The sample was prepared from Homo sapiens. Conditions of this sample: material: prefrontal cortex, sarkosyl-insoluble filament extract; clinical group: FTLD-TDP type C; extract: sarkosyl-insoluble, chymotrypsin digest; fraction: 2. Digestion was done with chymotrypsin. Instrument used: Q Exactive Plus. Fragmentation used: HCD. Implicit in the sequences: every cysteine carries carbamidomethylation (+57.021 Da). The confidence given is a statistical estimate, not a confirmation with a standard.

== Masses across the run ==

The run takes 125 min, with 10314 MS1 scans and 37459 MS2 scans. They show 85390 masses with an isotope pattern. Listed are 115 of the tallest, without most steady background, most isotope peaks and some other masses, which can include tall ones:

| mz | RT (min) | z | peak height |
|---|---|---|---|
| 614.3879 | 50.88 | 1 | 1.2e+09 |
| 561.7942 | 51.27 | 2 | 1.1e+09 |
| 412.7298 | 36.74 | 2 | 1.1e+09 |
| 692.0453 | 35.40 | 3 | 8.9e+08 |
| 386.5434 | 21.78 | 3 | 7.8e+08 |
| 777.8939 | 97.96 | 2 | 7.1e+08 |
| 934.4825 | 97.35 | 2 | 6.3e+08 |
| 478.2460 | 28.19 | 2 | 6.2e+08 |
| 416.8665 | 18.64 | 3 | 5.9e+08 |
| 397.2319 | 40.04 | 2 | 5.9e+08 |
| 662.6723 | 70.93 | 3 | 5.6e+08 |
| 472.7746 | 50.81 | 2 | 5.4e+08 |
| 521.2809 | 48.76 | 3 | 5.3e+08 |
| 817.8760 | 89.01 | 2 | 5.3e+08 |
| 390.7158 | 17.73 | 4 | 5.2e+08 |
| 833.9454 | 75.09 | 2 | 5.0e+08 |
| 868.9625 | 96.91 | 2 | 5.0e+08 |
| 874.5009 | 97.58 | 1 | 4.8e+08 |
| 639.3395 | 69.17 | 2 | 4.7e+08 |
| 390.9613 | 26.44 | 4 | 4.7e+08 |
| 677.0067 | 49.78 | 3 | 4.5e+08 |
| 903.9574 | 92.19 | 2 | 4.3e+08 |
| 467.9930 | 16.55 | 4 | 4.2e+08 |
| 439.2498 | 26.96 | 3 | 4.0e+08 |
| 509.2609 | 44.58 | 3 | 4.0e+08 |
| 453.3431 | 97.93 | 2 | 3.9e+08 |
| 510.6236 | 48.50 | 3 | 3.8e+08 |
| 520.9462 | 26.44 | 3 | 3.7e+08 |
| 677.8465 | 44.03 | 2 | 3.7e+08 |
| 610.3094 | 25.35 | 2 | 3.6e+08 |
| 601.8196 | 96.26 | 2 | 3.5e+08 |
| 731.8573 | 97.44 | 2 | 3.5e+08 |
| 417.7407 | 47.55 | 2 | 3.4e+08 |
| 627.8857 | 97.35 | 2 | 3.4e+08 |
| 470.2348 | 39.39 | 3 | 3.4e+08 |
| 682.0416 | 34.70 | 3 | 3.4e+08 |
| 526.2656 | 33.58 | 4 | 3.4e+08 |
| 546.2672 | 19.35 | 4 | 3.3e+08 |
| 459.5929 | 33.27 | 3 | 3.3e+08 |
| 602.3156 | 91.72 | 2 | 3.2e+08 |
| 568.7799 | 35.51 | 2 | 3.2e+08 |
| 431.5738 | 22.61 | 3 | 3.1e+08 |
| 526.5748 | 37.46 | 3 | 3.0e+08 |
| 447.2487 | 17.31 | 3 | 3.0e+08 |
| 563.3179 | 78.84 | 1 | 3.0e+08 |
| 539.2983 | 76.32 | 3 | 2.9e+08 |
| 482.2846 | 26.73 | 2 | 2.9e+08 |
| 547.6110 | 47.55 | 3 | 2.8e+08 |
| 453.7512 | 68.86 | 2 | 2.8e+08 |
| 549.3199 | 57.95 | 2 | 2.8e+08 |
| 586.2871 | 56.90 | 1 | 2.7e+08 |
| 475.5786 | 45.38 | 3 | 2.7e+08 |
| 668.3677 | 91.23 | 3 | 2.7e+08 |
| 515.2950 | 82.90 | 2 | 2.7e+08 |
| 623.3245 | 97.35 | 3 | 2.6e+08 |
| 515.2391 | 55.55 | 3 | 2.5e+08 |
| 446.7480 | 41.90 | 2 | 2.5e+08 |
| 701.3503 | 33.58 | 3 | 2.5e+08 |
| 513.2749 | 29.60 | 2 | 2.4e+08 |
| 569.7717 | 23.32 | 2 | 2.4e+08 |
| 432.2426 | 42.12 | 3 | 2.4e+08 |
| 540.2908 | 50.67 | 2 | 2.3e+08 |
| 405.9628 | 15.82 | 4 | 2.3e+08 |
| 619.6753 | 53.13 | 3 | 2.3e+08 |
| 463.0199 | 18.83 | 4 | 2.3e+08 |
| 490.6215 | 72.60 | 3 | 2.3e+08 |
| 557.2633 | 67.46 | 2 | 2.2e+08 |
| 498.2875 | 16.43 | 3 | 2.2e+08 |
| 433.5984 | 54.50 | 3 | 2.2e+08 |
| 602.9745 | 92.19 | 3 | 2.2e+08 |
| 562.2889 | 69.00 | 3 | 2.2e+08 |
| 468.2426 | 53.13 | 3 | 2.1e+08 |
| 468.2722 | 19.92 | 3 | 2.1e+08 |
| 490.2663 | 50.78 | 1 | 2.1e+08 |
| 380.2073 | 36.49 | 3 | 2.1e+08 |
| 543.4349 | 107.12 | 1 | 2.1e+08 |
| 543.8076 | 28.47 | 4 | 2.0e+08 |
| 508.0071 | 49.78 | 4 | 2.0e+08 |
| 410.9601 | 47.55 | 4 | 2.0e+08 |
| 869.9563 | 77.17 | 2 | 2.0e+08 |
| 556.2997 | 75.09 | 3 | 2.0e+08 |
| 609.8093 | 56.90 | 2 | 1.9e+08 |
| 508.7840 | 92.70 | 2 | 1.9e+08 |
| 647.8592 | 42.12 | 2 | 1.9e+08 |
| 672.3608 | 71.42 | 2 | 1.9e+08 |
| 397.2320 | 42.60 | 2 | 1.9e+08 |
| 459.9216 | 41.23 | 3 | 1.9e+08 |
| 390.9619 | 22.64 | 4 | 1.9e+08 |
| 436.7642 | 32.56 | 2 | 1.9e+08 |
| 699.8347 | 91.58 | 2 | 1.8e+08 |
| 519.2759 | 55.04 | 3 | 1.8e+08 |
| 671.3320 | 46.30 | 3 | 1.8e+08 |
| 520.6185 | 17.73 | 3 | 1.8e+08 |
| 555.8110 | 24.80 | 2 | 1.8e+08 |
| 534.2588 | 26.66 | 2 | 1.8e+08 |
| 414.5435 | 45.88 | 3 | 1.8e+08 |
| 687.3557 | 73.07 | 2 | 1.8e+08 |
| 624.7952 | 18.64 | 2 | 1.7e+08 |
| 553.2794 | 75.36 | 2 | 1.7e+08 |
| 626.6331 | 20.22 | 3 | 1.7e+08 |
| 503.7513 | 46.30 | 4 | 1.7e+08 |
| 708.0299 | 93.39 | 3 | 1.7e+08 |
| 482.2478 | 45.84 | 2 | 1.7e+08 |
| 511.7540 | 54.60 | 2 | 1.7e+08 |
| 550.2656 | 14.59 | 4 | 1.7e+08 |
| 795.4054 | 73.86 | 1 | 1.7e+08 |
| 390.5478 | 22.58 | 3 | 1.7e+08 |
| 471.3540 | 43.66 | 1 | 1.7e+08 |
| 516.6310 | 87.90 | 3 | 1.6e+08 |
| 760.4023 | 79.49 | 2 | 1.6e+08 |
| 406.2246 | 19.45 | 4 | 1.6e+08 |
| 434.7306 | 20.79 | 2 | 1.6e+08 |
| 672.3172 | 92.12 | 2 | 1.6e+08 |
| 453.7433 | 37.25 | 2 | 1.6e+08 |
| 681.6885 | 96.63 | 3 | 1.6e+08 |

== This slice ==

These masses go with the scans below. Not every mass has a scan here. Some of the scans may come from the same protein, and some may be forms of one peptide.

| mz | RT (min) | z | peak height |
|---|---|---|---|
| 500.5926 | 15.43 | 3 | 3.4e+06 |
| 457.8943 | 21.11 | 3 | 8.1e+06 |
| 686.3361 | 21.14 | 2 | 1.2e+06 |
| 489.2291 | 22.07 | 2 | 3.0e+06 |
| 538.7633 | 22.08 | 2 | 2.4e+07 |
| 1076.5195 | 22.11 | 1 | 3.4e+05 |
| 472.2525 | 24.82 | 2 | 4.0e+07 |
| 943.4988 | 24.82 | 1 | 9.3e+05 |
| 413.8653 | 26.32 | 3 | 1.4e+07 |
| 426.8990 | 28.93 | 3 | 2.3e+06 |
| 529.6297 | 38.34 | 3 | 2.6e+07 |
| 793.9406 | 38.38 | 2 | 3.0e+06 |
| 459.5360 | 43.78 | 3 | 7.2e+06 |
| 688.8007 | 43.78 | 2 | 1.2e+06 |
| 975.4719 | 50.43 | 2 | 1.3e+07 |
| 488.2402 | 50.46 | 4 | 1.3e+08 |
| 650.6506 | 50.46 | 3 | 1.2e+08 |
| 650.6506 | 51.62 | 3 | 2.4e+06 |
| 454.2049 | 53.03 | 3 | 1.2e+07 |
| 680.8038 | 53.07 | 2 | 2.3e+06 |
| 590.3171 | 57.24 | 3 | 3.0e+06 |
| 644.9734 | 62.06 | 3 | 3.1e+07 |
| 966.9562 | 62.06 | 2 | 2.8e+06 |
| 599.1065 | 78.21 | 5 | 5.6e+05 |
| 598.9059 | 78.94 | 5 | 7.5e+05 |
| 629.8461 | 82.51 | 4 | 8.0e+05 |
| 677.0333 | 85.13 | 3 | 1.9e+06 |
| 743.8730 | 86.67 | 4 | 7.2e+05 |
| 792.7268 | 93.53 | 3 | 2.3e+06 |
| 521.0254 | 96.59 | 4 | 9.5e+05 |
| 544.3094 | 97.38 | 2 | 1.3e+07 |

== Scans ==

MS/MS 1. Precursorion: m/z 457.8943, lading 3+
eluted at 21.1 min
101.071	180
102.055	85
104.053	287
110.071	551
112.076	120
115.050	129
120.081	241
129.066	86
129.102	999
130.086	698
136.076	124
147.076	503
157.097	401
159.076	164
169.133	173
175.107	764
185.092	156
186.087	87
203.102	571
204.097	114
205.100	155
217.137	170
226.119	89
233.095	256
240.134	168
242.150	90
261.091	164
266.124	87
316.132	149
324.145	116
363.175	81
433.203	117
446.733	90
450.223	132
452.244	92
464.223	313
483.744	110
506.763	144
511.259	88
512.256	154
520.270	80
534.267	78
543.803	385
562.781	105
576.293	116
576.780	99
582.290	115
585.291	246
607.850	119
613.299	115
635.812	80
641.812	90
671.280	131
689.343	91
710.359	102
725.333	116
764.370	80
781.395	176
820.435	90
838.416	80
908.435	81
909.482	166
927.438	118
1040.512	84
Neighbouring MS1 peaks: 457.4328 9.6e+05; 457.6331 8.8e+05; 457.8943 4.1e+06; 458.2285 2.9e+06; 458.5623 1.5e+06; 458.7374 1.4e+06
Marked peaks: 147.076 = y2 | 204.097 = y3 | 582.290 = y6 | 710.359 = y8 | 781.395 = y9 | 909.482 = y10 | 585.291 = y12^2 | 635.812 = y13^2 | 203.102 = b2 | 927.438 = b9 | 464.223 = b9^2 | 1040.512 = b10 | 613.299 = b12^2 | 641.812 = b13^2 | 129.066 = y2-H2O | 186.087 = y3-H2O | 764.370 = y9-NH3 | 446.733 = y10-NH3^2 | 511.259 = y11-NH3^2 | 576.293 = y12-H2O^2 | 576.780 = y12-NH3^2 | 185.092 = b2-H2O | 316.132 = b3-H2O | 512.256 = b10-NH3^2 | 175.107 = a2 | 115.050 = internal-GG | 205.100 = internal-TM-CO | 233.095 = internal-TM | 242.150 = internal-LQ | 261.091 = internal-ME | 266.124 = internal-GAH | 101.071 = imm Q | 102.055 = imm E | 104.053 = imm M | 110.071 = imm H
Call: TTMEKAGAHLQGGA
Estimated confidence: confident
Protein: Glyceraldehyde-3-phosphate dehydrogenase (GAPDH, P04406)

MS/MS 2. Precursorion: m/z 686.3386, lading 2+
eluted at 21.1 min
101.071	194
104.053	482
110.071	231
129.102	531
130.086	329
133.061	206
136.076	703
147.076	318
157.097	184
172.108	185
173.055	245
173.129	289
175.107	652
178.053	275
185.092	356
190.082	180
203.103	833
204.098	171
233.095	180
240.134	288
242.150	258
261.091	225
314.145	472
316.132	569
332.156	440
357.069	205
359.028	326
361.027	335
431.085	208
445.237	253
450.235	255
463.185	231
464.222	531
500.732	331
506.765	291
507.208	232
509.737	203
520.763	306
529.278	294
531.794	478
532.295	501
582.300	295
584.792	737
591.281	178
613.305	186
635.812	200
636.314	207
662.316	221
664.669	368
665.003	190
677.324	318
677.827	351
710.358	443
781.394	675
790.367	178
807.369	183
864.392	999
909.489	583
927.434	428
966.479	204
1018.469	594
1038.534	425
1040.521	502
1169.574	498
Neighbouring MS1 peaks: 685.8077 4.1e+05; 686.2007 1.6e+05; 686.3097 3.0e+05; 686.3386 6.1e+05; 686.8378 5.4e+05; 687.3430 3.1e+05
The same neutral mass as scan 1, in a different charge state and at about the same time. Shared peaks include that scan's b12^2, y2, y3, y6, y8, y9, y10 and y13^2.
Marked peaks: 147.076 = y2 | 204.098 = y3 | 332.156 = y4 | 445.237 = y5 | 582.300 = y6 | 710.358 = y8 | 781.394 = y9 | 909.489 = y10 | 1038.534 = y11 | 1169.574 = y12 | 635.812 = y13^2 | 203.103 = b2 | 463.185 = b4 | 591.281 = b5 | 662.316 = b6 | 927.434 = b9 | 464.222 = b9^2 | 1040.521 = b10 | 520.763 = b10^2 | 584.792 = b11^2 | 613.305 = b12^2 | 314.145 = y4-H2O | 636.314 = y7-NH3 | 185.092 = b2-H2O | 316.132 = b3-H2O | 175.107 = a2 | 677.827 = parent-NH3^2 | 233.095 = internal-TM | 242.150 = internal-LQ | 261.091 = internal-ME | 101.071 = imm Q | 104.053 = imm M | 110.071 = imm H
Call: TTMEKAGAHLQGGA
Estimated confidence: confident
Protein: Glyceraldehyde-3-phosphate dehydrogenase (GAPDH, P04406)

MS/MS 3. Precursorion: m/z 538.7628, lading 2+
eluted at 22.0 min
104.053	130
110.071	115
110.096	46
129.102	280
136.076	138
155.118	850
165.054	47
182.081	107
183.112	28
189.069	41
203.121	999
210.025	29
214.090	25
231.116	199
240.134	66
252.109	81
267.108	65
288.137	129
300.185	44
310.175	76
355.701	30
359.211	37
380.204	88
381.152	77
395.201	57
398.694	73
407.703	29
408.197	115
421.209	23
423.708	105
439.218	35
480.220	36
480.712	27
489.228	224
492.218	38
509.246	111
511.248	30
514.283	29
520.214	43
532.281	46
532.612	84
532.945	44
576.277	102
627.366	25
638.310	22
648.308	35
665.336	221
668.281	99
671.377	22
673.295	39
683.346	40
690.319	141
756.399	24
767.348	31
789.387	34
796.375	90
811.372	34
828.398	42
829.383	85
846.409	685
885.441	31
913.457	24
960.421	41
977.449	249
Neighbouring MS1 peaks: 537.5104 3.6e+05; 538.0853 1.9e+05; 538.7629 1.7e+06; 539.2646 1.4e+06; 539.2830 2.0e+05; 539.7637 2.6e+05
Marked peaks: 182.081 = y1 | 310.175 = y2 | 439.218 = y3 | 576.277 = y4 | 690.319 = y5 | 789.387 = y6 | 395.201 = y6^2 | 846.409 = y7 | 423.708 = y7^2 | 977.449 = y8 | 489.228 = y8^2 | 231.116 = b2 | 288.137 = b3 | 638.310 = b6 | 767.348 = b7 | 421.209 = y3-H2O | 673.295 = y5-NH3 | 828.398 = y7-H2O | 829.383 = y7-NH3 | 960.421 = y8-NH3 | 480.220 = y8-H2O^2 | 480.712 = y8-NH3^2 | 203.121 = a2 | 189.069 = internal-MG | 252.109 = internal-NH | 267.108 = internal-HE | 381.152 = internal-NHE | 408.197 = internal-GVNH | 509.246 = internal-NHEK | 104.053 = imm M | 110.071 = imm H | 136.076 = imm Y
Call: VMGVNHEKY
Estimated confidence: confident
Protein: Glyceraldehyde-3-phosphate dehydrogenase (GAPDH, P04406)

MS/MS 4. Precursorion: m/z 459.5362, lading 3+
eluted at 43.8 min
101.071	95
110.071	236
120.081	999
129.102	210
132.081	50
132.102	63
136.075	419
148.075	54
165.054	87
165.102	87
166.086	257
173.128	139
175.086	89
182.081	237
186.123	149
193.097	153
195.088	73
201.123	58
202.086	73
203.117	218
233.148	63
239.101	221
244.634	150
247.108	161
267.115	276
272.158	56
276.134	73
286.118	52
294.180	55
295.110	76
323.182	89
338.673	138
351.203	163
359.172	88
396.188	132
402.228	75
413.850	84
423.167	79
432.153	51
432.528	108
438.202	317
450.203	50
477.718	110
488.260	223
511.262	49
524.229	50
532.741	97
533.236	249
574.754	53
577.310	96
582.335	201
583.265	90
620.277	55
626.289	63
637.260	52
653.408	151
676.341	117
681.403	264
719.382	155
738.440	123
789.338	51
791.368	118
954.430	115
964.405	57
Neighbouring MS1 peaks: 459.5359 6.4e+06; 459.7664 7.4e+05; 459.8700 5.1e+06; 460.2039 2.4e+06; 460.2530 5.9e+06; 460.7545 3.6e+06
Marked peaks: 166.086 = y1 | 294.180 = y2 | 351.203 = y3 | 488.260 = y4 | 244.634 = y4^2 | 676.341 = y6 | 338.673 = y6^2 | 791.368 = y7 | 396.188 = y7^2 | 954.430 = y8 | 477.718 = y8^2 | 295.110 = b2 | 423.167 = b3 | 148.075 = y1-H2O | 532.741 = y9-H2O^2 | 533.236 = y9-NH3^2 | 359.172 = b3-CH4SO | 637.260 = b5-CH4SO | 267.115 = a2 | 438.202 = parent-CH4SO^3 | 186.123 = internal-GK | 195.088 = internal-HG | 276.134 = internal-FQ | 323.182 = internal-HGK | 101.071 = imm Q | 110.071 = imm H | 120.081 = imm F | 136.075 = imm Y
Call: M[Oxidation]FQYDSTHGKF
Estimated confidence: confident
Protein: Glyceraldehyde-3-phosphate dehydrogenase (GAPDH, P04406)

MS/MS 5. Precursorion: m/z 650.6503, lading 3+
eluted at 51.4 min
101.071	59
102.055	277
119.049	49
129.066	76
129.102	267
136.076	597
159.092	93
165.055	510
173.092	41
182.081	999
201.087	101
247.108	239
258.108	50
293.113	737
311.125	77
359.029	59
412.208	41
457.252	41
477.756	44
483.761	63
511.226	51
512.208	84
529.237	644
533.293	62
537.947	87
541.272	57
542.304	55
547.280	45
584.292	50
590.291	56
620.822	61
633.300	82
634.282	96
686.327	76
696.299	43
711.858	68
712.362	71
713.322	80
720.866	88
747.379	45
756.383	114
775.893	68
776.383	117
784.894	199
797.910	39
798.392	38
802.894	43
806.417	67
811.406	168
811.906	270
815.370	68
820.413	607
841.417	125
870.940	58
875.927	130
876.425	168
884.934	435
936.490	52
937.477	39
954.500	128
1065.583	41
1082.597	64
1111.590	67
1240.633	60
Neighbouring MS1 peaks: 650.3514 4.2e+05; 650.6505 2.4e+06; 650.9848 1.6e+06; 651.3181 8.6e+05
Marked peaks: 182.081 = y1 | 311.125 = y2 | 258.108 = b2 | 529.237 = b4 | 713.322 = b6 | 841.417 = b7 | 954.500 = b8 | 477.756 = b8^2 | 1082.597 = b9 | 720.866 = b12^2 | 756.383 = b13^2 | 784.894 = b14^2 | 820.413 = b15^2 | 884.934 = b16^2 | 293.113 = y2-H2O | 511.226 = b4-H2O | 512.208 = b4-NH3 | 696.299 = b6-NH3 | 412.208 = b7-H2O^2 | 936.490 = b8-H2O | 937.477 = b8-NH3 | 533.293 = b9-NH3^2 | 711.858 = b12-H2O^2 | 747.379 = b13-H2O^2 | 775.893 = b14-H2O^2 | 776.383 = b14-NH3^2 | 811.406 = b15-H2O^2 | 811.906 = b15-NH3^2 | 875.927 = b16-H2O^2 | 876.425 = b16-NH3^2 | 101.071 = a1 | 129.066 = internal-AG | 173.092 = internal-AE-CO | 201.087 = internal-AE | 102.055 = imm E | 136.076 = imm Y | 159.092 = imm W | 712.362 = b12-H2O^2 isotope
Call: QERDPSKIKWGDAGAEY
Estimated confidence: confident
Protein: Glyceraldehyde-3-phosphate dehydrogenase (GAPDH, P04406)

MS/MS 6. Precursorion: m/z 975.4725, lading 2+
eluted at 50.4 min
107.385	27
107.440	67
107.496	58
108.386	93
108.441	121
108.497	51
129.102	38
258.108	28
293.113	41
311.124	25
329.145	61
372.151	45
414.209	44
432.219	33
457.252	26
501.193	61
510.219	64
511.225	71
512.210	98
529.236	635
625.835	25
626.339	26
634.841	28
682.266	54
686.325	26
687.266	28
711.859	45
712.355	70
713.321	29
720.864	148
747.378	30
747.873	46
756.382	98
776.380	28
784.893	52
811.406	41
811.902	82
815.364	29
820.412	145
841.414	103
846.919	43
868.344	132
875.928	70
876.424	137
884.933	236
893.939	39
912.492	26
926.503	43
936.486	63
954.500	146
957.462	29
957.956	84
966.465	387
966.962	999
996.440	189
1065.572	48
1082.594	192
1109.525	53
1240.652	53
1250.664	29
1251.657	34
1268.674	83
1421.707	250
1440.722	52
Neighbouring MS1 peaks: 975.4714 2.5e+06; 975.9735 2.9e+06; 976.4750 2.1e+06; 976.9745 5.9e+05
The same neutral mass as scan 5, at another charge. The peaks in common include scan 5's b8, b9, b12^2, b13^2, b14^2, b15^2, b16^2 and y2.
Marked peaks: 311.124 = y2 | 510.219 = y5 | 682.266 = y7 | 868.344 = y8 | 996.440 = y9 | 1109.525 = y10 | 1421.707 = y13 | 846.919 = y15^2 | 258.108 = b2 | 414.209 = b3 | 529.236 = b4 | 713.321 = b6 | 841.414 = b7 | 954.500 = b8 | 1082.594 = b9 | 1268.674 = b10 | 634.841 = b10^2 | 1440.722 = b12 | 720.864 = b12^2 | 756.382 = b13^2 | 784.893 = b14^2 | 820.412 = b15^2 | 884.933 = b16^2 | 293.113 = y2-H2O | 511.225 = b4-H2O | 512.210 = b4-NH3 | 936.486 = b8-H2O | 1065.572 = b9-NH3 | 1250.664 = b10-H2O | 1251.657 = b10-NH3 | 625.835 = b10-H2O^2 | 711.859 = b12-H2O^2 | 712.355 = b12-NH3^2 | 747.378 = b13-H2O^2 | 747.873 = b13-NH3^2 | 776.380 = b14-NH3^2 | 811.406 = b15-H2O^2 | 811.902 = b15-NH3^2 | 875.928 = b16-H2O^2 | 876.424 = b16-NH3^2 | 926.503 = a8 | 966.465 = parent-H2O^2 | 966.962 = parent-NH3^2 | 329.145 = internal-AGAE | 626.339 = b10-H2O^2 isotope
Call: QERDPSKIKWGDAGAEY
Estimated confidence: confident
Protein: Glyceraldehyde-3-phosphate dehydrogenase (GAPDH, P04406)

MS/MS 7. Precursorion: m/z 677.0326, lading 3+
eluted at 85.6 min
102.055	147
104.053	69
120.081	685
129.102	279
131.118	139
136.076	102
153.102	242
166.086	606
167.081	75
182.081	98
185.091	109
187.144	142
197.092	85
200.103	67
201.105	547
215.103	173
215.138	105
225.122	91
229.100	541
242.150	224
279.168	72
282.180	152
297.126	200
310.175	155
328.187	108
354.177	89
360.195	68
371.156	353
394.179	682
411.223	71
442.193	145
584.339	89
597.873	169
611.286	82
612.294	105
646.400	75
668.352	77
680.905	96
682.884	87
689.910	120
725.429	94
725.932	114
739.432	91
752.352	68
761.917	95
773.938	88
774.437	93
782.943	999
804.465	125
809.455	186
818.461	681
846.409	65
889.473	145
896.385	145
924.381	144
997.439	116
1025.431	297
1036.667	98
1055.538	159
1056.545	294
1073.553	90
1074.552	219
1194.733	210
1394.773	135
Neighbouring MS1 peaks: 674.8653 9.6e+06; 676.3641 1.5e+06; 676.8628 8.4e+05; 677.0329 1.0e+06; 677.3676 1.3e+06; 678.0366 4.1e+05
Marked peaks: 166.086 = y1 | 297.126 = y2 | 394.179 = y3 | 242.150 = b2 | 1036.667 = b10 | 1194.733 = b12 | 597.873 = b12^2 | 646.400 = b13^2 | 689.910 = b14^2 | 725.429 = b15^2 | 782.943 = b16^2 | 818.461 = b17^2 | 225.122 = b2-NH3 | 680.905 = b14-H2O^2 | 773.938 = b16-H2O^2 | 809.455 = b17-H2O^2 | 167.081 = internal-PS-H2O | 185.091 = internal-PS | 201.105 = internal-PM-CO | 229.100 = internal-PM | 371.156 = internal-PSAD | 442.193 = internal-PSADA | 104.053 = imm M | 120.081 = imm F | 725.932 = b15^2 isotope | 774.437 = b16-H2O^2 isotope
Call: LQGGAKRVIISAPSADAPMF
Estimated confidence: confident
Protein: Glyceraldehyde-3-phosphate dehydrogenase (GAPDH, P04406)

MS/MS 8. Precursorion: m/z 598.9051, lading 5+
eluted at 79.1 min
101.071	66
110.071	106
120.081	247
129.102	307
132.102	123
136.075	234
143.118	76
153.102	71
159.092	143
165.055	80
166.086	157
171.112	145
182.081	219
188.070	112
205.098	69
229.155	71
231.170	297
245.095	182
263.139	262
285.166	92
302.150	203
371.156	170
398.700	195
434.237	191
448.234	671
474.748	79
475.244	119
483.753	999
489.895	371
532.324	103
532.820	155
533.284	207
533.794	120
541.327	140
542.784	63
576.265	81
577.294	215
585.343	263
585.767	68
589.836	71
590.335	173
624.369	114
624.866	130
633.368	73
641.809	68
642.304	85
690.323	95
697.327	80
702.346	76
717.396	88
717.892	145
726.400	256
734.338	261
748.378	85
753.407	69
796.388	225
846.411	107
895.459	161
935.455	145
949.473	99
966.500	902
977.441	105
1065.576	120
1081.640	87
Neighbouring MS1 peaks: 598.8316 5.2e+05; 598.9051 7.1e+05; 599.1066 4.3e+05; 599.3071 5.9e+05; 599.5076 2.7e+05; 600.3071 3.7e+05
Marked peaks: 182.081 = y1 | 690.323 = y5 | 846.411 = y7 | 977.441 = y8 | 734.338 = y12^2 | 489.895 = y12^3 | 1081.640 = b11 | 541.327 = b11^2 | 633.368 = b13^2 | 726.400 = b15^2 | 702.346 = y12-CH4SO^2 | 532.324 = b11-H2O^2 | 532.820 = b11-NH3^2 | 624.369 = b13-H2O^2 | 624.866 = b13-NH3^2 | 717.396 = b15-H2O^2 | 717.892 = b15-NH3^2 | 753.407 = b16-NH3^2 | 101.071 = a1 | 371.156 = internal-PSAD | 110.071 = imm H | 120.081 = imm F | 136.075 = imm Y
Call: QGGAKRVIISAPSADAPM[Oxidation]FVMGVNHEKY via the M+1 peak
Estimated confidence: likely
Other contenders: QGGAKRVIISAPSADAPMFVM[Oxidation]GVNHEKY via the M+1 peak - unlikely
Protein: Glyceraldehyde-3-phosphate dehydrogenase (GAPDH, P04406)

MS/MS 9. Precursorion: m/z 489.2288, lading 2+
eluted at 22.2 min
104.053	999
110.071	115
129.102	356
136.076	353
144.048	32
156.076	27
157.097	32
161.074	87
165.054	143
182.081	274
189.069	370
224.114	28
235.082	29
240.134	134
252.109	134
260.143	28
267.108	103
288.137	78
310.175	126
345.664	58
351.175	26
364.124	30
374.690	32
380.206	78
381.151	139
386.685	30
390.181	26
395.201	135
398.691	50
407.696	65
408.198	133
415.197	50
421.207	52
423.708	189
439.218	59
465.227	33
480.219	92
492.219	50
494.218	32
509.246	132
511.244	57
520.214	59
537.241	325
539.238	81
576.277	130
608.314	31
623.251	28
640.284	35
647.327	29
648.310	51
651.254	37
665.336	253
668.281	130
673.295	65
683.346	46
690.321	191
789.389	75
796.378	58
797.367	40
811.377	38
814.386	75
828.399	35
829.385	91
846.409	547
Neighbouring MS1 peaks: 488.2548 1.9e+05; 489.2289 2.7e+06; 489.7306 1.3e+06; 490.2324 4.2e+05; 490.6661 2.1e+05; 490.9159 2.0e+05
Against scan 3, this peptide measures about 99.07 Da lighter. The two peak together, so the shorter may have broken off the longer in the ion source. The peaks in common include scan 3's y2, y3, y4, y5, y6, y6^2, y7 and y7^2. Shifted by that mass: scan 3's b3 to 189.069 (b2 here), b6 to 539.238 (b5 here), b7 to 668.281 (b6 here).
Marked peaks: 182.081 = y1 | 310.175 = y2 | 439.218 = y3 | 576.277 = y4 | 690.321 = y5 | 345.664 = y5^2 | 789.389 = y6 | 395.201 = y6^2 | 846.409 = y7 | 423.708 = y7^2 | 189.069 = b2 | 288.137 = b3 | 539.238 = b5 | 668.281 = b6 | 796.378 = b7 | 398.691 = b7^2 | 421.207 = y3-H2O | 673.295 = y5-NH3 | 386.685 = y6-NH3^2 | 828.399 = y7-H2O | 829.385 = y7-NH3 | 415.197 = y7-NH3^2 | 651.254 = b6-NH3 | 390.181 = b7-NH3^2 | 161.074 = a2 | 260.143 = a3 | 511.244 = a5 | 640.284 = a6 | 480.219 = parent-H2O^2 | 129.102 = internal-GV-CO | 157.097 = internal-GV | 224.114 = internal-NH-CO | 252.109 = internal-NH | 267.108 = internal-HE | 351.175 = internal-VNH | 381.151 = internal-NHE | 408.198 = internal-GVNH | 509.246 = internal-NHEK | 104.053 = imm M | 110.071 = imm H | 136.076 = imm Y
Call: MGVNHEKY
Estimated confidence: confident
Protein: Glyceraldehyde-3-phosphate dehydrogenase (GAPDH, P04406)

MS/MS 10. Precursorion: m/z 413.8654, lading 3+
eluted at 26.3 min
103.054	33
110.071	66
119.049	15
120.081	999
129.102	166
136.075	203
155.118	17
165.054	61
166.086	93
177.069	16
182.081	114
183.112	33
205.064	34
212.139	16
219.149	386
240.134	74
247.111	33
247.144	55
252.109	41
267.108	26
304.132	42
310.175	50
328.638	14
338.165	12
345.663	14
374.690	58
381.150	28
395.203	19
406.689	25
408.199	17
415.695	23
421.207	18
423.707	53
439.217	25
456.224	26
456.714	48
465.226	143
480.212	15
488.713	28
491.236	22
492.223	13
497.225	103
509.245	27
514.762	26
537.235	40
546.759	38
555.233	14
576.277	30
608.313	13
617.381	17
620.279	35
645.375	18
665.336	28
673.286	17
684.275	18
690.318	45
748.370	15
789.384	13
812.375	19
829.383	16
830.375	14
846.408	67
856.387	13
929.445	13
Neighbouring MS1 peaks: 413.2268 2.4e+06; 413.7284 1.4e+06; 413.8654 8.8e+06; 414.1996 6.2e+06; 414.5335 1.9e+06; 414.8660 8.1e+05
Compared with scan 3, the neutral mass is about 163.06 Da heavier. Recurring here: scan 3's y1, y2, y3, y4, y5, y6, y7 and y7^2.
Marked peaks: 182.081 = y1 | 310.175 = y2 | 439.217 = y3 | 576.277 = y4 | 690.318 = y5 | 345.663 = y5^2 | 789.384 = y6 | 846.408 = y7 | 423.707 = y7^2 | 497.225 = y8^2 | 546.759 = y9^2 | 247.144 = b2 | 421.207 = y3-H2O | 673.286 = y5-NH3 | 829.383 = y7-NH3 | 929.445 = y8-CH4SO | 465.226 = y8-CH4SO^2 | 488.713 = y8-NH3^2 | 514.762 = y9-CH4SO^2 | 219.149 = a2 | 177.069 = internal-M[Oxidation]G-CO | 205.064 = internal-M[Oxidation]G | 247.111 = internal-VM[Oxidation] | 252.109 = internal-NH | 267.108 = internal-HE | 304.132 = internal-VM[Oxidation]G | 381.150 = internal-NHE | 395.203 = internal-HEK | 408.199 = internal-GVNH | 509.245 = internal-NHEK | 110.071 = imm H | 120.081 = imm F | 136.075 = imm Y
Call: FVM[Oxidation]GVNHEKY
Estimated confidence: confident
Protein: Glyceraldehyde-3-phosphate dehydrogenase (GAPDH, P04406)

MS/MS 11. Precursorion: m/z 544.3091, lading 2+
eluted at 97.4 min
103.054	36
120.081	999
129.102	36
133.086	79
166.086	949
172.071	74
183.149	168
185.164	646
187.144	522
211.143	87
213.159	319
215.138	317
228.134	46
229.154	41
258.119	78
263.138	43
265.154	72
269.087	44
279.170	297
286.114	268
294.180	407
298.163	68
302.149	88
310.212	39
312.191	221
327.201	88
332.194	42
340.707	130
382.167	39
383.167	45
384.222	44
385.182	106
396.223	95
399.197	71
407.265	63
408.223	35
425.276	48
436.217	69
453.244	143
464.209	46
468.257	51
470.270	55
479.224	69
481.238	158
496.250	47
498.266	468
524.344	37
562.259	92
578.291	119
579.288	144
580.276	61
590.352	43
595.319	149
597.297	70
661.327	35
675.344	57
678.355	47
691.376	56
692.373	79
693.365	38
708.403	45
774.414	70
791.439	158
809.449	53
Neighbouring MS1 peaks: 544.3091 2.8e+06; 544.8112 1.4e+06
Marked peaks: 166.086 = y1 | 279.170 = y2 | 590.352 = y5 | 213.159 = b2 | 327.201 = b3 | 384.222 = b4 | 498.266 = b5 | 595.319 = b6 | 708.403 = b7 | 809.449 = b8 | 481.238 = b5-NH3 | 578.291 = b6-NH3 | 691.376 = b7-NH3 | 791.439 = b8-H2O | 185.164 = a2 | 470.270 = a5 | 172.071 = internal-NG | 183.149 = internal-PI-CO | 187.144 = internal-IT-CO | 211.143 = internal-PI | 215.138 = internal-IT | 228.134 = internal-IN | 286.114 = internal-NGN | 294.180 = internal-PIT-H2O | 312.191 = internal-PIT | 383.167 = internal-NGNP | 399.197 = internal-INGN | 425.276 = internal-PITI | 120.081 = imm F
Call: VINGNPITIF
Estimated confidence: confident
Protein: Glyceraldehyde-3-phosphate dehydrogenase (GAPDH, P04406)

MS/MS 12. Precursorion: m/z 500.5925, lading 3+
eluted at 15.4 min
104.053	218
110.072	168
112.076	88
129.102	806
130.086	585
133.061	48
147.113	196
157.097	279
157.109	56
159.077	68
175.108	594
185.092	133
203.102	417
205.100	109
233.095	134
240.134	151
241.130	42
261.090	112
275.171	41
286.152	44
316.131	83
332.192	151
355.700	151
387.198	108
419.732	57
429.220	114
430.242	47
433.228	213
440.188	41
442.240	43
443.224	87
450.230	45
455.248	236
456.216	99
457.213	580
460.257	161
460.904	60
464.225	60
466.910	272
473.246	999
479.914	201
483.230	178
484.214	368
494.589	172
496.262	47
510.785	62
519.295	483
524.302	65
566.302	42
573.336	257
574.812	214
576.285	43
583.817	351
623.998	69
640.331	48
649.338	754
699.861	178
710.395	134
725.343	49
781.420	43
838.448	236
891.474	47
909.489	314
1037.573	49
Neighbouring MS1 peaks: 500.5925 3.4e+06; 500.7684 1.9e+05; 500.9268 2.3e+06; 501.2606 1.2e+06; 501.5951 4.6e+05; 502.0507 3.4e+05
Relative to scan 2, the neutral mass is about 128.09 Da heavier. Shared peaks include scan 2's b2 and b9^2. Shifted by that mass: scan 2's y2 to 275.171 (y3 here), y3 to 332.192 (y4 here), y5 to 573.336 (y6 here), y6 to 710.395 (y7 here), y8 to 838.448 (y9 here).
Marked peaks: 147.113 = y1 | 275.171 = y3 | 332.192 = y4 | 573.336 = y6 | 710.395 = y7 | 355.700 = y7^2 | 838.448 = y9 | 419.732 = y9^2 | 909.489 = y10 | 455.248 = y10^2 | 519.295 = y11^2 | 583.817 = y12^2 | 649.338 = y13^2 | 433.228 = y13^3 | 699.861 = y14^2 | 466.910 = y14^3 | 203.102 = b2 | 464.225 = b9^2 | 129.102 = y1-H2O | 130.086 = y1-NH3 | 443.224 = y5-NH3 | 510.785 = y11-NH3^2 | 574.812 = y12-H2O^2 | 640.331 = y13-H2O^2 | 185.092 = b2-H2O | 316.131 = b3-H2O | 576.285 = b11-NH3^2 | 175.108 = a2 | 494.589 = parent-H2O^3 | 205.100 = internal-TM-CO | 233.095 = internal-TM | 261.090 = internal-ME | 104.053 = imm M | 110.072 = imm H
Call: TTMEKAGAHLQGGAK
Estimated confidence: confident
Protein: Glyceraldehyde-3-phosphate dehydrogenase (GAPDH, P04406)

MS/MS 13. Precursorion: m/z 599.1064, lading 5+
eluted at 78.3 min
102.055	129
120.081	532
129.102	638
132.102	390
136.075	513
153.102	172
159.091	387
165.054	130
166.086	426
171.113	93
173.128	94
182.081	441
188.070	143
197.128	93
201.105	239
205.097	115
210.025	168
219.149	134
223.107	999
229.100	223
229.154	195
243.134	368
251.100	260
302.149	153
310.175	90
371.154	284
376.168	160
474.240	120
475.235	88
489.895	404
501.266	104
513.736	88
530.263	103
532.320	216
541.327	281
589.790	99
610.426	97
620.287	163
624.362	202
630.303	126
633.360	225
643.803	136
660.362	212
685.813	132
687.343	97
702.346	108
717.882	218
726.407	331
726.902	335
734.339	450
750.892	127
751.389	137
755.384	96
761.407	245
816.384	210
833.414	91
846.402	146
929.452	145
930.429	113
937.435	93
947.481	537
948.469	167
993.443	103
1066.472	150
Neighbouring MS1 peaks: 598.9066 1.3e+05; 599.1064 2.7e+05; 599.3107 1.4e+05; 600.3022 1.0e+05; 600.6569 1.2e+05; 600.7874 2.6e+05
Marked peaks: 182.081 = y1 | 310.175 = y2 | 846.402 = y7 | 993.443 = y8 | 620.287 = y10^2 | 685.813 = y11^2 | 734.339 = y12^2 | 489.895 = y12^3 | 541.327 = b11^2 | 726.407 = b15^2 | 532.320 = b11-H2O^2 | 624.362 = b13-H2O^2 | 717.882 = b15-NH3^2 | 371.154 = internal-PSAD | 376.168 = internal-PMF | 475.235 = internal-PMFV | 102.055 = imm E | 120.081 = imm F | 136.075 = imm Y | 726.902 = b15^2 isotope
Call: QGGAKRVIISAPSADAPMFVM[Oxidation]GVNHEKY via the M+2 peak
Estimated confidence: probable
Protein: Glyceraldehyde-3-phosphate dehydrogenase (GAPDH, P04406)

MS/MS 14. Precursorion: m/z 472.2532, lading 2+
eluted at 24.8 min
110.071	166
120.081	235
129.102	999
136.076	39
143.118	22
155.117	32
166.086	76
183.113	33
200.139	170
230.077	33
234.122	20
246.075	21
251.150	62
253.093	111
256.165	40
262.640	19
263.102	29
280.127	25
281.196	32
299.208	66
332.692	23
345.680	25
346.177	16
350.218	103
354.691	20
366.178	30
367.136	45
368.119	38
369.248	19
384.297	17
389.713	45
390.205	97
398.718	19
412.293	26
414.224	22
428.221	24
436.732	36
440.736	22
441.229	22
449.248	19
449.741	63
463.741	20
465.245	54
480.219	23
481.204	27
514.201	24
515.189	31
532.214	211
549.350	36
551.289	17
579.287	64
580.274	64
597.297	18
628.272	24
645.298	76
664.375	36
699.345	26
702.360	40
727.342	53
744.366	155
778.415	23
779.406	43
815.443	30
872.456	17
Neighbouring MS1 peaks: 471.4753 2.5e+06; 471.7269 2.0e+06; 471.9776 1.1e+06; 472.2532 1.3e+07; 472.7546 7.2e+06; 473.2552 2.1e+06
Marked peaks: 166.086 = y1 | 280.127 = y2 | 532.214 = y4 | 645.298 = y5 | 744.366 = y6 | 872.456 = y7 | 436.732 = y7^2 | 200.139 = b2 | 299.208 = b3 | 412.293 = b4 | 549.350 = b5 | 664.375 = b6 | 332.692 = b6^2 | 778.415 = b7 | 389.713 = b7^2 | 263.102 = y2-NH3 | 514.201 = y4-H2O | 515.189 = y4-NH3 | 628.272 = y5-NH3 | 727.342 = y6-NH3 | 428.221 = y7-NH3^2 | 183.113 = b2-NH3 | 281.196 = b3-H2O | 384.297 = a4 | 463.741 = parent-NH3^2 | 230.077 = internal-DN | 251.150 = internal-IH | 253.093 = internal-HD | 350.218 = internal-VIH | 366.178 = internal-IHD | 367.136 = internal-HDN | 465.245 = internal-VIHD | 480.219 = internal-IHDN | 110.071 = imm H | 120.081 = imm F
Call: AKVIHDNF
Estimated confidence: confident
Protein: Glyceraldehyde-3-phosphate dehydrogenase (GAPDH, P04406)

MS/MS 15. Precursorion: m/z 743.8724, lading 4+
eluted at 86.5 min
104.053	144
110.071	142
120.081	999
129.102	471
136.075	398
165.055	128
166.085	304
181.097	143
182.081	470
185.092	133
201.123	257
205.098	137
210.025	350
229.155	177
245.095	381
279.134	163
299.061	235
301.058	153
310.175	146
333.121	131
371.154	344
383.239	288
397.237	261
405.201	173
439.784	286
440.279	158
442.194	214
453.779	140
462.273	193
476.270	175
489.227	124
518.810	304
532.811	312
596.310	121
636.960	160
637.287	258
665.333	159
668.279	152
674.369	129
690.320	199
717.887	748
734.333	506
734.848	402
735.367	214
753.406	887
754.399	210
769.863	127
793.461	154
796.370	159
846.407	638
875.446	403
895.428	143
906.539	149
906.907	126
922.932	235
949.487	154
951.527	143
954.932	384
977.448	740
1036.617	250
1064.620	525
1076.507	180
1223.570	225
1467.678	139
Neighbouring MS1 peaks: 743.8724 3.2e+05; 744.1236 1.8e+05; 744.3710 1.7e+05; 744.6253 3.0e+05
Against scan 10, this peptide measures about 1732.89 Da heavier. Shared peaks include scan 10's y1, y2, y5 and y7.
Marked peaks: 182.081 = y1 | 310.175 = y2 | 690.320 = y5 | 846.407 = y7 | 977.448 = y8 | 489.227 = y8^2 | 1076.507 = y9 | 1223.570 = y10 | 1467.678 = y12 | 734.333 = y12^2 | 769.863 = y13^2 | 954.932 = y17^2 | 636.960 = y17^3 | 793.461 = b8 | 397.237 = b8^2 | 906.539 = b9 | 453.779 = b9^2 | 1064.620 = b11 | 532.811 = b11^2 | 717.887 = b15^2 | 753.406 = b16^2 | 875.446 = b18^2 | 922.932 = y17-CH4SO^2 | 1036.617 = a11 | 185.092 = internal-PS | 201.123 = internal-IS | 245.095 = internal-PM[Oxidation] | 371.154 = internal-PSAD | 442.194 = internal-PSADA | 104.053 = imm M | 110.071 = imm H | 120.081 = imm F | 136.075 = imm Y
Call: [Gln->pyro-Glu]-QGGAKRVIISAPSADAPM[Oxidation]FVMGVNHEKY
Estimated confidence: probable
Protein: Glyceraldehyde-3-phosphate dehydrogenase (GAPDH, P04406)

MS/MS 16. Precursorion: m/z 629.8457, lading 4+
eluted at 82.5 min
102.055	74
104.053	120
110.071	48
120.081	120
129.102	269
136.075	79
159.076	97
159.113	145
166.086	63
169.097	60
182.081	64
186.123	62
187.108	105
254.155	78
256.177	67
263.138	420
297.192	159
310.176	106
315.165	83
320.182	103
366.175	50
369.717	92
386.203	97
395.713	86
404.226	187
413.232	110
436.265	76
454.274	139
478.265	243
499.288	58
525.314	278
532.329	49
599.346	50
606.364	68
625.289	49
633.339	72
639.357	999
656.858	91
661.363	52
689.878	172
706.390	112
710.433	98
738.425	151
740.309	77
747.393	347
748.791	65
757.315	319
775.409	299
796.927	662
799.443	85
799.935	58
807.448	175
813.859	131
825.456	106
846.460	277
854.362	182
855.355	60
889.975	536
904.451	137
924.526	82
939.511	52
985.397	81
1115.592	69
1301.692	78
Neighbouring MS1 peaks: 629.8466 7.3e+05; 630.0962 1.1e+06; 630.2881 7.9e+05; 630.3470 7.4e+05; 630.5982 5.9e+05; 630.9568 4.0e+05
Marked peaks: 182.081 = y1 | 310.176 = y2 | 478.265 = y4 | 606.364 = y5 | 633.339 = y10^2 | 689.878 = y11^2 | 747.393 = y12^2 | 796.927 = y13^2 | 846.460 = y14^2 | 889.975 = y15^2 | 939.511 = y16^2 | 256.177 = b2 | 454.274 = b4 | 525.314 = b5 | 639.357 = b6 | 320.182 = b6^2 | 738.425 = b7 | 369.717 = b7^2 | 825.456 = b8 | 413.232 = b8^2 | 924.526 = b9 | 120.081 = b2-NH3^2 | 436.265 = b4-H2O | 254.155 = b5-H2O^2 | 807.448 = b8-H2O | 404.226 = b8-H2O^2 | 710.433 = a7 | 159.113 = internal-VS-CO | 169.097 = internal-PA | 187.108 = internal-VS | 297.192 = internal-KPA | 386.203 = internal-TANV | 102.055 = imm E | 136.075 = imm Y
Call: RVPTANVSVVDLTCRLEKPAKY
Estimated confidence: confident
Protein: Glyceraldehyde-3-phosphate dehydrogenase (GAPDH, P04406)
Looks chimeric with: DATSHIDNMENERIPF (3+), giving 166.086 = y1 | 263.138 = y2 | 625.289 = b6 | 661.363 = y5 | 775.409 = y6 | 854.362 = b8 | 904.451 = y7 | 985.397 = b9

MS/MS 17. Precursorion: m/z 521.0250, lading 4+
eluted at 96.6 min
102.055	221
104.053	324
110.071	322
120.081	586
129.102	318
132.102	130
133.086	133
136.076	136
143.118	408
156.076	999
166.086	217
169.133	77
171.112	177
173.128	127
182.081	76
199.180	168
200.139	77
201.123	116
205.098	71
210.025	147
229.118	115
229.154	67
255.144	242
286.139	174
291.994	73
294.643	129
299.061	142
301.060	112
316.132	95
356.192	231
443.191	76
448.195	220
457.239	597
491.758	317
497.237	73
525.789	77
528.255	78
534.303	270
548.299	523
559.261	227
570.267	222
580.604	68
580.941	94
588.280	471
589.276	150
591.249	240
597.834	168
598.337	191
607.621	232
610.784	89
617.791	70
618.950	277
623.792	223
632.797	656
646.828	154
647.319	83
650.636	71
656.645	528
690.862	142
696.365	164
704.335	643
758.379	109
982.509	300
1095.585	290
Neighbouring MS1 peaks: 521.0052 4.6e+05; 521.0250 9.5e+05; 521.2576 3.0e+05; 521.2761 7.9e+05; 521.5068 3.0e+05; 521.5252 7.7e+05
Marked peaks: 156.076 = y1 | 255.144 = y2 | 356.192 = y3 | 457.239 = y4 | 588.280 = y5 | 294.643 = y5^2 | 758.379 = y7 | 200.139 = b2 | 982.509 = b9 | 491.758 = b9^2 | 1095.585 = b10 | 548.299 = b10^2 | 597.834 = b11^2 | 690.862 = b13^2 | 570.267 = y5-H2O | 143.118 = internal-GI-CO | 171.112 = internal-GI | 173.128 = internal-TV-CO | 201.123 = internal-TV | 205.098 = internal-FG | 229.118 = internal-VE | 286.139 = internal-VEG | 102.055 = imm E | 104.053 = imm M | 110.071 = imm H | 120.081 = imm F | 598.337 = b11^2 isotope
Call: AKVIHDNFGIVEGLMTTVH
Estimated confidence: confident
Protein: Glyceraldehyde-3-phosphate dehydrogenase (GAPDH, P04406)

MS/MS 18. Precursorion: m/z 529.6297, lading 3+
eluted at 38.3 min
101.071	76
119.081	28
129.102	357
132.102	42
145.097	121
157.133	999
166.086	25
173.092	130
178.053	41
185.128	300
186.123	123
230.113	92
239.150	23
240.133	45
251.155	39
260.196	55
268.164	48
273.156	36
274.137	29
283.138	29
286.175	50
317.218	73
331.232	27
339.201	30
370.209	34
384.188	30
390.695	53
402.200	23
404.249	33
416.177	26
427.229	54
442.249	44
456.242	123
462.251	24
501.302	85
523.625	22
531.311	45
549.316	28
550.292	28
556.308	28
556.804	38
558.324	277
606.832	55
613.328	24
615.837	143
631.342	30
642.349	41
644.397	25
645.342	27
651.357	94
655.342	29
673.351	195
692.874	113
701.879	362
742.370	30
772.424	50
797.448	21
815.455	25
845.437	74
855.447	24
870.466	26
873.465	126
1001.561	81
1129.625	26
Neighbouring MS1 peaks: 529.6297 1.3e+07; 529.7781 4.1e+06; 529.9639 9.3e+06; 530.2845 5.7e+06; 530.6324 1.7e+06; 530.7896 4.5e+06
Marked peaks: 132.102 = y1 | 260.196 = y2 | 317.218 = y3 | 404.249 = y4 | 501.302 = y5 | 251.155 = y5^2 | 558.324 = y6 | 673.351 = y7 | 772.424 = y8 | 873.465 = y9 | 1001.561 = y10 | 1129.625 = y11 | 615.837 = y12^2 | 651.357 = y13^2 | 701.879 = y14^2 | 185.128 = b2 | 286.175 = b3 | 815.455 = b8 | 655.342 = y7-H2O | 556.308 = y11-H2O^2 | 556.804 = y11-NH3^2 | 606.832 = y12-H2O^2 | 642.349 = y13-H2O^2 | 692.874 = y14-H2O^2 | 268.164 = b3-H2O | 339.201 = b4-H2O | 797.448 = b8-H2O | 157.133 = a2 | 523.625 = parent-H2O^3 | 145.097 = internal-TA-CO | 173.092 = internal-TA | 186.123 = internal-GK | 230.113 = internal-TQ | 273.156 = internal-SGK | 274.137 = internal-TAT | 370.209 = internal-PSGK | 402.200 = internal-TATQ | 101.071 = imm Q
Call: AITATQKTVDGPSGKL
Estimated confidence: confident
Protein: Glyceraldehyde-3-phosphate dehydrogenase (GAPDH, P04406)

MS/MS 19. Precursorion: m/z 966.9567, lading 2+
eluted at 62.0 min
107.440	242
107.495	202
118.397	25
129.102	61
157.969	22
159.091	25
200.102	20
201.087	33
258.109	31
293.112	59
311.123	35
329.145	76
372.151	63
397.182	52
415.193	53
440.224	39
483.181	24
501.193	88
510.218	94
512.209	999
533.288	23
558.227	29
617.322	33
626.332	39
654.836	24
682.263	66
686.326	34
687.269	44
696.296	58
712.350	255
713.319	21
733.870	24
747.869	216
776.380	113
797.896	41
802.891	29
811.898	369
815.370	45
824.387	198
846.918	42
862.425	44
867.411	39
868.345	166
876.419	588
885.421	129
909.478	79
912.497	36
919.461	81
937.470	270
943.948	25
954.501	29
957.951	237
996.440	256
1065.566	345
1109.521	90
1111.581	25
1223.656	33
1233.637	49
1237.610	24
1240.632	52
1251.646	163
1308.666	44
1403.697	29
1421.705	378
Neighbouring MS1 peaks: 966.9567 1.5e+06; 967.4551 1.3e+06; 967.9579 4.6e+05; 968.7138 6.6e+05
Compared with scan 5, this peptide measures about 17.03 Da lighter. Shared peaks include that scan's y2. Moved by the same mass: scan 5's b4 to 512.209, b6 to 696.296, b7 to 824.387, b8 to 937.470, b9 to 1065.566.
Marked peaks: 311.123 = y2 | 510.218 = y5 | 682.263 = y7 | 868.345 = y8 | 996.440 = y9 | 1109.521 = y10 | 1237.610 = y11 | 1421.705 = y13 | 846.918 = y15^2 | 397.182 = b3 | 512.209 = b4 | 696.296 = b6 | 824.387 = b7 | 937.470 = b8 | 1065.566 = b9 | 533.288 = b9^2 | 1251.646 = b10 | 626.332 = b10^2 | 1308.666 = b11 | 654.836 = b11^2 | 712.350 = b12^2 | 747.869 = b13^2 | 776.380 = b14^2 | 811.898 = b15^2 | 876.419 = b16^2 | 293.112 = y2-H2O | 1403.697 = y13-H2O | 919.461 = b8-H2O | 1233.637 = b10-H2O | 617.322 = b10-H2O^2 | 802.891 = b15-H2O^2 | 867.411 = b16-H2O^2 | 909.478 = a8 | 1223.656 = a10 | 957.951 = parent-H2O^2 | 200.102 = internal-AGA | 201.087 = internal-AE | 258.109 = internal-GAE | 329.145 = internal-AGAE | 159.091 = imm W
Call: [Gln->pyro-Glu]-QERDPSKIKWGDAGAEY
Estimated confidence: confident
Protein: Glyceraldehyde-3-phosphate dehydrogenase (GAPDH, P04406)

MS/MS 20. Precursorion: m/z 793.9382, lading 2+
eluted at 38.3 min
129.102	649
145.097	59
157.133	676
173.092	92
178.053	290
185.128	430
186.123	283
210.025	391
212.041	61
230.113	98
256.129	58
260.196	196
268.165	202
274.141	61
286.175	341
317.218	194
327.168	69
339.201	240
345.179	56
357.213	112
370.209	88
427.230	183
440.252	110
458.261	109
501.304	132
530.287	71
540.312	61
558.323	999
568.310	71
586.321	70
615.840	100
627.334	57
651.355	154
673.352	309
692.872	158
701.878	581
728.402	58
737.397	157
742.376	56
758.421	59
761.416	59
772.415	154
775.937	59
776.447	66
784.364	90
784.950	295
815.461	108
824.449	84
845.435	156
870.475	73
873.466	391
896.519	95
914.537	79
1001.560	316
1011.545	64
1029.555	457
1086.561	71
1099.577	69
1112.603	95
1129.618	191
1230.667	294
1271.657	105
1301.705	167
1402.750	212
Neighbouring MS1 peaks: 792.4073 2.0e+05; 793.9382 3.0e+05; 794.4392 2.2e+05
The same neutral mass as scan 18, at another charge and at about the same time. The peaks in common include that scan's y7, y8, y9, y10, y11, y12^2, y13^2 and y14^2.
Marked peaks: 260.196 = y2 | 317.218 = y3 | 501.304 = y5 | 558.323 = y6 | 673.352 = y7 | 772.415 = y8 | 873.466 = y9 | 1001.560 = y10 | 1129.618 = y11 | 1230.667 = y12 | 615.840 = y12^2 | 1301.705 = y13 | 651.355 = y13^2 | 1402.750 = y14 | 701.878 = y14^2 | 758.421 = y15^2 | 185.128 = b2 | 286.175 = b3 | 357.213 = b4 | 458.261 = b5 | 586.321 = b6 | 815.461 = b8 | 914.537 = b9 | 1029.555 = b10 | 540.312 = y6-H2O | 692.872 = y14-H2O^2 | 268.165 = b3-H2O | 339.201 = b4-H2O | 440.252 = b5-H2O | 568.310 = b6-H2O | 896.519 = b9-H2O | 1011.545 = b10-H2O | 157.133 = a2 | 145.097 = internal-TA-CO | 173.092 = internal-TA | 186.123 = internal-GK | 230.113 = internal-TQ | 256.129 = internal-TAT-H2O | 274.141 = internal-TAT | 370.209 = internal-PSGK
Call: AITATQKTVDGPSGKL
Estimated confidence: confident
Protein: Glyceraldehyde-3-phosphate dehydrogenase (GAPDH, P04406)

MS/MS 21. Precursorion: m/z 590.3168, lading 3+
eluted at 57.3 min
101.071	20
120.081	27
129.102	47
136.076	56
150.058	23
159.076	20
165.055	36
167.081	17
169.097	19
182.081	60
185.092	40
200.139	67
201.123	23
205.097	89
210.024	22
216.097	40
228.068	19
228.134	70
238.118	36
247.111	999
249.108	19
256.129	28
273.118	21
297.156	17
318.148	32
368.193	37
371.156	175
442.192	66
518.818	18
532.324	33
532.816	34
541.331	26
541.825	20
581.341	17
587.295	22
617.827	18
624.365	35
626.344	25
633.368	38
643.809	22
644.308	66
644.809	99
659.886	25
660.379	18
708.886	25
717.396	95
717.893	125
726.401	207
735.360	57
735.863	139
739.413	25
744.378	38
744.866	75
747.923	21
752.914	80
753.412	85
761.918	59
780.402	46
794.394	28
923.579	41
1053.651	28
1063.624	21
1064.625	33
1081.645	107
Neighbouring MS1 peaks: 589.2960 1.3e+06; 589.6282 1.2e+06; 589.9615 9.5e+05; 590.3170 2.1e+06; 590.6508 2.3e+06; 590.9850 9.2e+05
Marked peaks: 150.058 = y1 | 247.111 = y2 | 318.148 = y3 | 923.579 = b9 | 1081.645 = b11 | 541.331 = b11^2 | 633.368 = b13^2 | 726.401 = b15^2 | 761.918 = b16^2 | 1064.625 = b11-NH3 | 532.324 = b11-H2O^2 | 532.816 = b11-NH3^2 | 581.341 = b12-NH3^2 | 624.365 = b13-H2O^2 | 659.886 = b14-H2O^2 | 660.379 = b14-NH3^2 | 717.396 = b15-H2O^2 | 717.893 = b15-NH3^2 | 752.914 = b16-H2O^2 | 753.412 = b16-NH3^2 | 101.071 = a1 | 1053.651 = a11 | 159.076 = internal-SA | 167.081 = internal-PS-H2O | 169.097 = internal-AP | 185.092 = internal-PS | 200.139 = internal-AK | 201.123 = internal-IS | 238.118 = internal-SAP-H2O | 256.129 = internal-SAP | 371.156 = internal-PSAD | 442.192 = internal-PSADA
Call: QGGAKRVIISAPSADAPM
Estimated confidence: probable
Protein: Glyceraldehyde-3-phosphate dehydrogenase (GAPDH, P04406)

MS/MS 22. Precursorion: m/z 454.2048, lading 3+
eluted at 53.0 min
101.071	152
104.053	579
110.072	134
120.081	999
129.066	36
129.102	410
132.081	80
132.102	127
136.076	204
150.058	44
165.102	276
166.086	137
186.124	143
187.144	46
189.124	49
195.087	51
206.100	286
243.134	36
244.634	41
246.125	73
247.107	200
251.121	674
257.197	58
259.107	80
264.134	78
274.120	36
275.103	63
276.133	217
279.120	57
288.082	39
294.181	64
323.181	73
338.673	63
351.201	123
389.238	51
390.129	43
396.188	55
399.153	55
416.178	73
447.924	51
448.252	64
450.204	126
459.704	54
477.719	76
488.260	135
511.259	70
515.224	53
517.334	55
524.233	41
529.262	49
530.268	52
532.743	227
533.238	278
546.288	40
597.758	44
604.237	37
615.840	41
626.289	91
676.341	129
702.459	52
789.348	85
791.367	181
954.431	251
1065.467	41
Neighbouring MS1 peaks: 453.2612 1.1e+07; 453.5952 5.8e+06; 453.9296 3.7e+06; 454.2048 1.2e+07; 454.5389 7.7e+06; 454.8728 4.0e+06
Against scan 4, the neutral mass is about 15.99 Da lighter. Shared peaks include that scan's y4, y4^2, y6, y6^2, y7, y7^2, y8 and y8^2.
Marked peaks: 166.086 = y1 | 294.181 = y2 | 351.201 = y3 | 488.260 = y4 | 244.634 = y4^2 | 676.341 = y6 | 338.673 = y6^2 | 791.367 = y7 | 396.188 = y7^2 | 954.431 = y8 | 477.719 = y8^2 | 1065.467 = y9-NH3 | 532.743 = y9-H2O^2 | 533.238 = y9-NH3^2 | 251.121 = a2 | 195.087 = internal-HG | 276.133 = internal-FQ | 323.181 = internal-HGK | 101.071 = imm Q | 104.053 = imm M | 110.072 = imm H | 120.081 = imm F | 136.076 = imm Y
Call: MFQYDSTHGKF
Estimated confidence: confident
Protein: Glyceraldehyde-3-phosphate dehydrogenase (GAPDH, P04406)
Looks chimeric with: KGDDLQAIKKEL (3+), giving 132.102 = y1 | 186.124 = b2 | 389.238 = y3 | 416.178 = b4 | 517.334 = y4 | 529.262 = b5

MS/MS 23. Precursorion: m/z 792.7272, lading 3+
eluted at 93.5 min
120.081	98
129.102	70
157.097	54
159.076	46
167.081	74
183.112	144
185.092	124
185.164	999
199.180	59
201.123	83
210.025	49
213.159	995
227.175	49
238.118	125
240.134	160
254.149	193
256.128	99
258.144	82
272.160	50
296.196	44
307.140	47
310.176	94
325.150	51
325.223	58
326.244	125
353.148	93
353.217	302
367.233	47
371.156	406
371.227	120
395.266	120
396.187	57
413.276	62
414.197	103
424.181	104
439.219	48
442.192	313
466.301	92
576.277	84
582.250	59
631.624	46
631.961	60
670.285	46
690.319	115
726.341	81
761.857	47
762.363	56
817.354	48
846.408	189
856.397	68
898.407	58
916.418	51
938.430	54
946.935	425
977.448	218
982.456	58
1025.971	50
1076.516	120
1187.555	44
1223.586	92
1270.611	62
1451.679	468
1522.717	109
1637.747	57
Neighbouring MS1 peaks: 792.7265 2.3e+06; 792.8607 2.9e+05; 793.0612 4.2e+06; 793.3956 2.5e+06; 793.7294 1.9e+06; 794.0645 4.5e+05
Against scan 3, the neutral mass is about 1299.65 Da heavier. Recurring here: scan 3's y2, y3, y4, y5, y7 and y8.
Marked peaks: 310.176 = y2 | 439.219 = y3 | 576.277 = y4 | 690.319 = y5 | 846.408 = y7 | 977.448 = y8 | 1076.516 = y9 | 1223.586 = y10 | 1451.679 = y12 | 726.341 = y12^2 | 1522.717 = y13 | 761.857 = y13^2 | 1637.747 = y14 | 898.407 = y16^2 | 946.935 = y17^2 | 982.456 = y18^2 | 1025.971 = y19^2 | 213.159 = b2 | 326.244 = b3 | 413.276 = b4 | 938.430 = y17-NH3^2 | 395.266 = b4-H2O | 466.301 = b5-H2O | 185.164 = a2 | 129.102 = internal-GV-CO | 157.097 = internal-GV | 159.076 = internal-SA | 167.081 = internal-PS-H2O | 183.112 = internal-IS-H2O | 185.092 = internal-PS | 199.180 = internal-II-CO | 201.123 = internal-IS | 227.175 = internal-II | 238.118 = internal-SAP-H2O | 240.134 = internal-EK-H2O | 254.149 = internal-ISA-H2O | 256.128 = internal-SAP | 258.144 = internal-EK | 272.160 = internal-ISA | 371.156 = internal-PSAD | 442.192 = internal-PSADA | 120.081 = imm F | 762.363 = y13^2 isotope
Call: VIISAPSADAPMFVMGVNHEKY
Estimated confidence: confident
Protein: Glyceraldehyde-3-phosphate dehydrogenase (GAPDH, P04406)

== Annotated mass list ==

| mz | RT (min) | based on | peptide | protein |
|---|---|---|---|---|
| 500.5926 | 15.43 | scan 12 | TTMEKAGAHLQGGAK | GAPDH |
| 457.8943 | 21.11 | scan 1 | TTMEKAGAHLQGGA | GAPDH |
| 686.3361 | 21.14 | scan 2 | TTMEKAGAHLQGGA | GAPDH |
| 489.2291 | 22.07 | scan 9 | MGVNHEKY | GAPDH |
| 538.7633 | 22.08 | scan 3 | VMGVNHEKY | GAPDH |
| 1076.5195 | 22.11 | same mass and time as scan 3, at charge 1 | VMGVNHEKY | GAPDH |
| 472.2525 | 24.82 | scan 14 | AKVIHDNF | GAPDH |
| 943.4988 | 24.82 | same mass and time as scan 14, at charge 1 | AKVIHDNF | GAPDH |
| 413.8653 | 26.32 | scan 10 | FVM[Oxidation]GVNHEKY | GAPDH |
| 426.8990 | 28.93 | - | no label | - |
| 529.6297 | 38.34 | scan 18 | AITATQKTVDGPSGKL | GAPDH |
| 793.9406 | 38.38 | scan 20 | AITATQKTVDGPSGKL | GAPDH |
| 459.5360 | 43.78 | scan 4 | M[Oxidation]FQYDSTHGKF | GAPDH |
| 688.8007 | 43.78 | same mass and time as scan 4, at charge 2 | M[Oxidation]FQYDSTHGKF | GAPDH |
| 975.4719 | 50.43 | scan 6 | QERDPSKIKWGDAGAEY | GAPDH |
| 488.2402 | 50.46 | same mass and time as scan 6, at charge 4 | QERDPSKIKWGDAGAEY | GAPDH |
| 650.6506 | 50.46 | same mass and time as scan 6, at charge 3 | QERDPSKIKWGDAGAEY | GAPDH |
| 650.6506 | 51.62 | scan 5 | QERDPSKIKWGDAGAEY | GAPDH |
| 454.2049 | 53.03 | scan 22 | MFQYDSTHGKF | GAPDH |
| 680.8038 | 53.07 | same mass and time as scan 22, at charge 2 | MFQYDSTHGKF | GAPDH |
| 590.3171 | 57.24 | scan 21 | QGGAKRVIISAPSADAPM | GAPDH |
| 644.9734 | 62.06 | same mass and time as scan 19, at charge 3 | [Gln->pyro-Glu]-QERDPSKIKWGDAGAEY | GAPDH |
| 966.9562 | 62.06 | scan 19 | [Gln->pyro-Glu]-QERDPSKIKWGDAGAEY | GAPDH |
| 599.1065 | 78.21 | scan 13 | QGGAKRVIISAPSADAPMFVM[Oxidation]GVNHEKY via the M+2 peak | GAPDH |
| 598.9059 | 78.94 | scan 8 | QGGAKRVIISAPSADAPM[Oxidation]FVMGVNHEKY via the M+1 peak (site uncertain) | GAPDH |
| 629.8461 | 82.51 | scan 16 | RVPTANVSVVDLTCRLEKPAKY | GAPDH |
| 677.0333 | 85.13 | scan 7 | LQGGAKRVIISAPSADAPMF | GAPDH |
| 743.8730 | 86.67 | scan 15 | [Gln->pyro-Glu]-QGGAKRVIISAPSADAPM[Oxidation]FVMGVNHEKY | GAPDH |
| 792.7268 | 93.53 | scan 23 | VIISAPSADAPMFVMGVNHEKY | GAPDH |
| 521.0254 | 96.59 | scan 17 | AKVIHDNFGIVEGLMTTVH | GAPDH |
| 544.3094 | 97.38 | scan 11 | VINGNPITIF | GAPDH |

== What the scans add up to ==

- Scans 1, 2, 3, 4, 5, 6, 7, 8, 9, 10, 11, 12, 13, 14, 15, 16, 17, 18, 19, 20, 21, 22 and 23: 16 peptides of Glyceraldehyde-3-phosphate dehydrogenase (GAPDH, P04406). These scans cover residues 46-56, 68-94, 103-140, 161-195 and 234-255 of its 335 residues.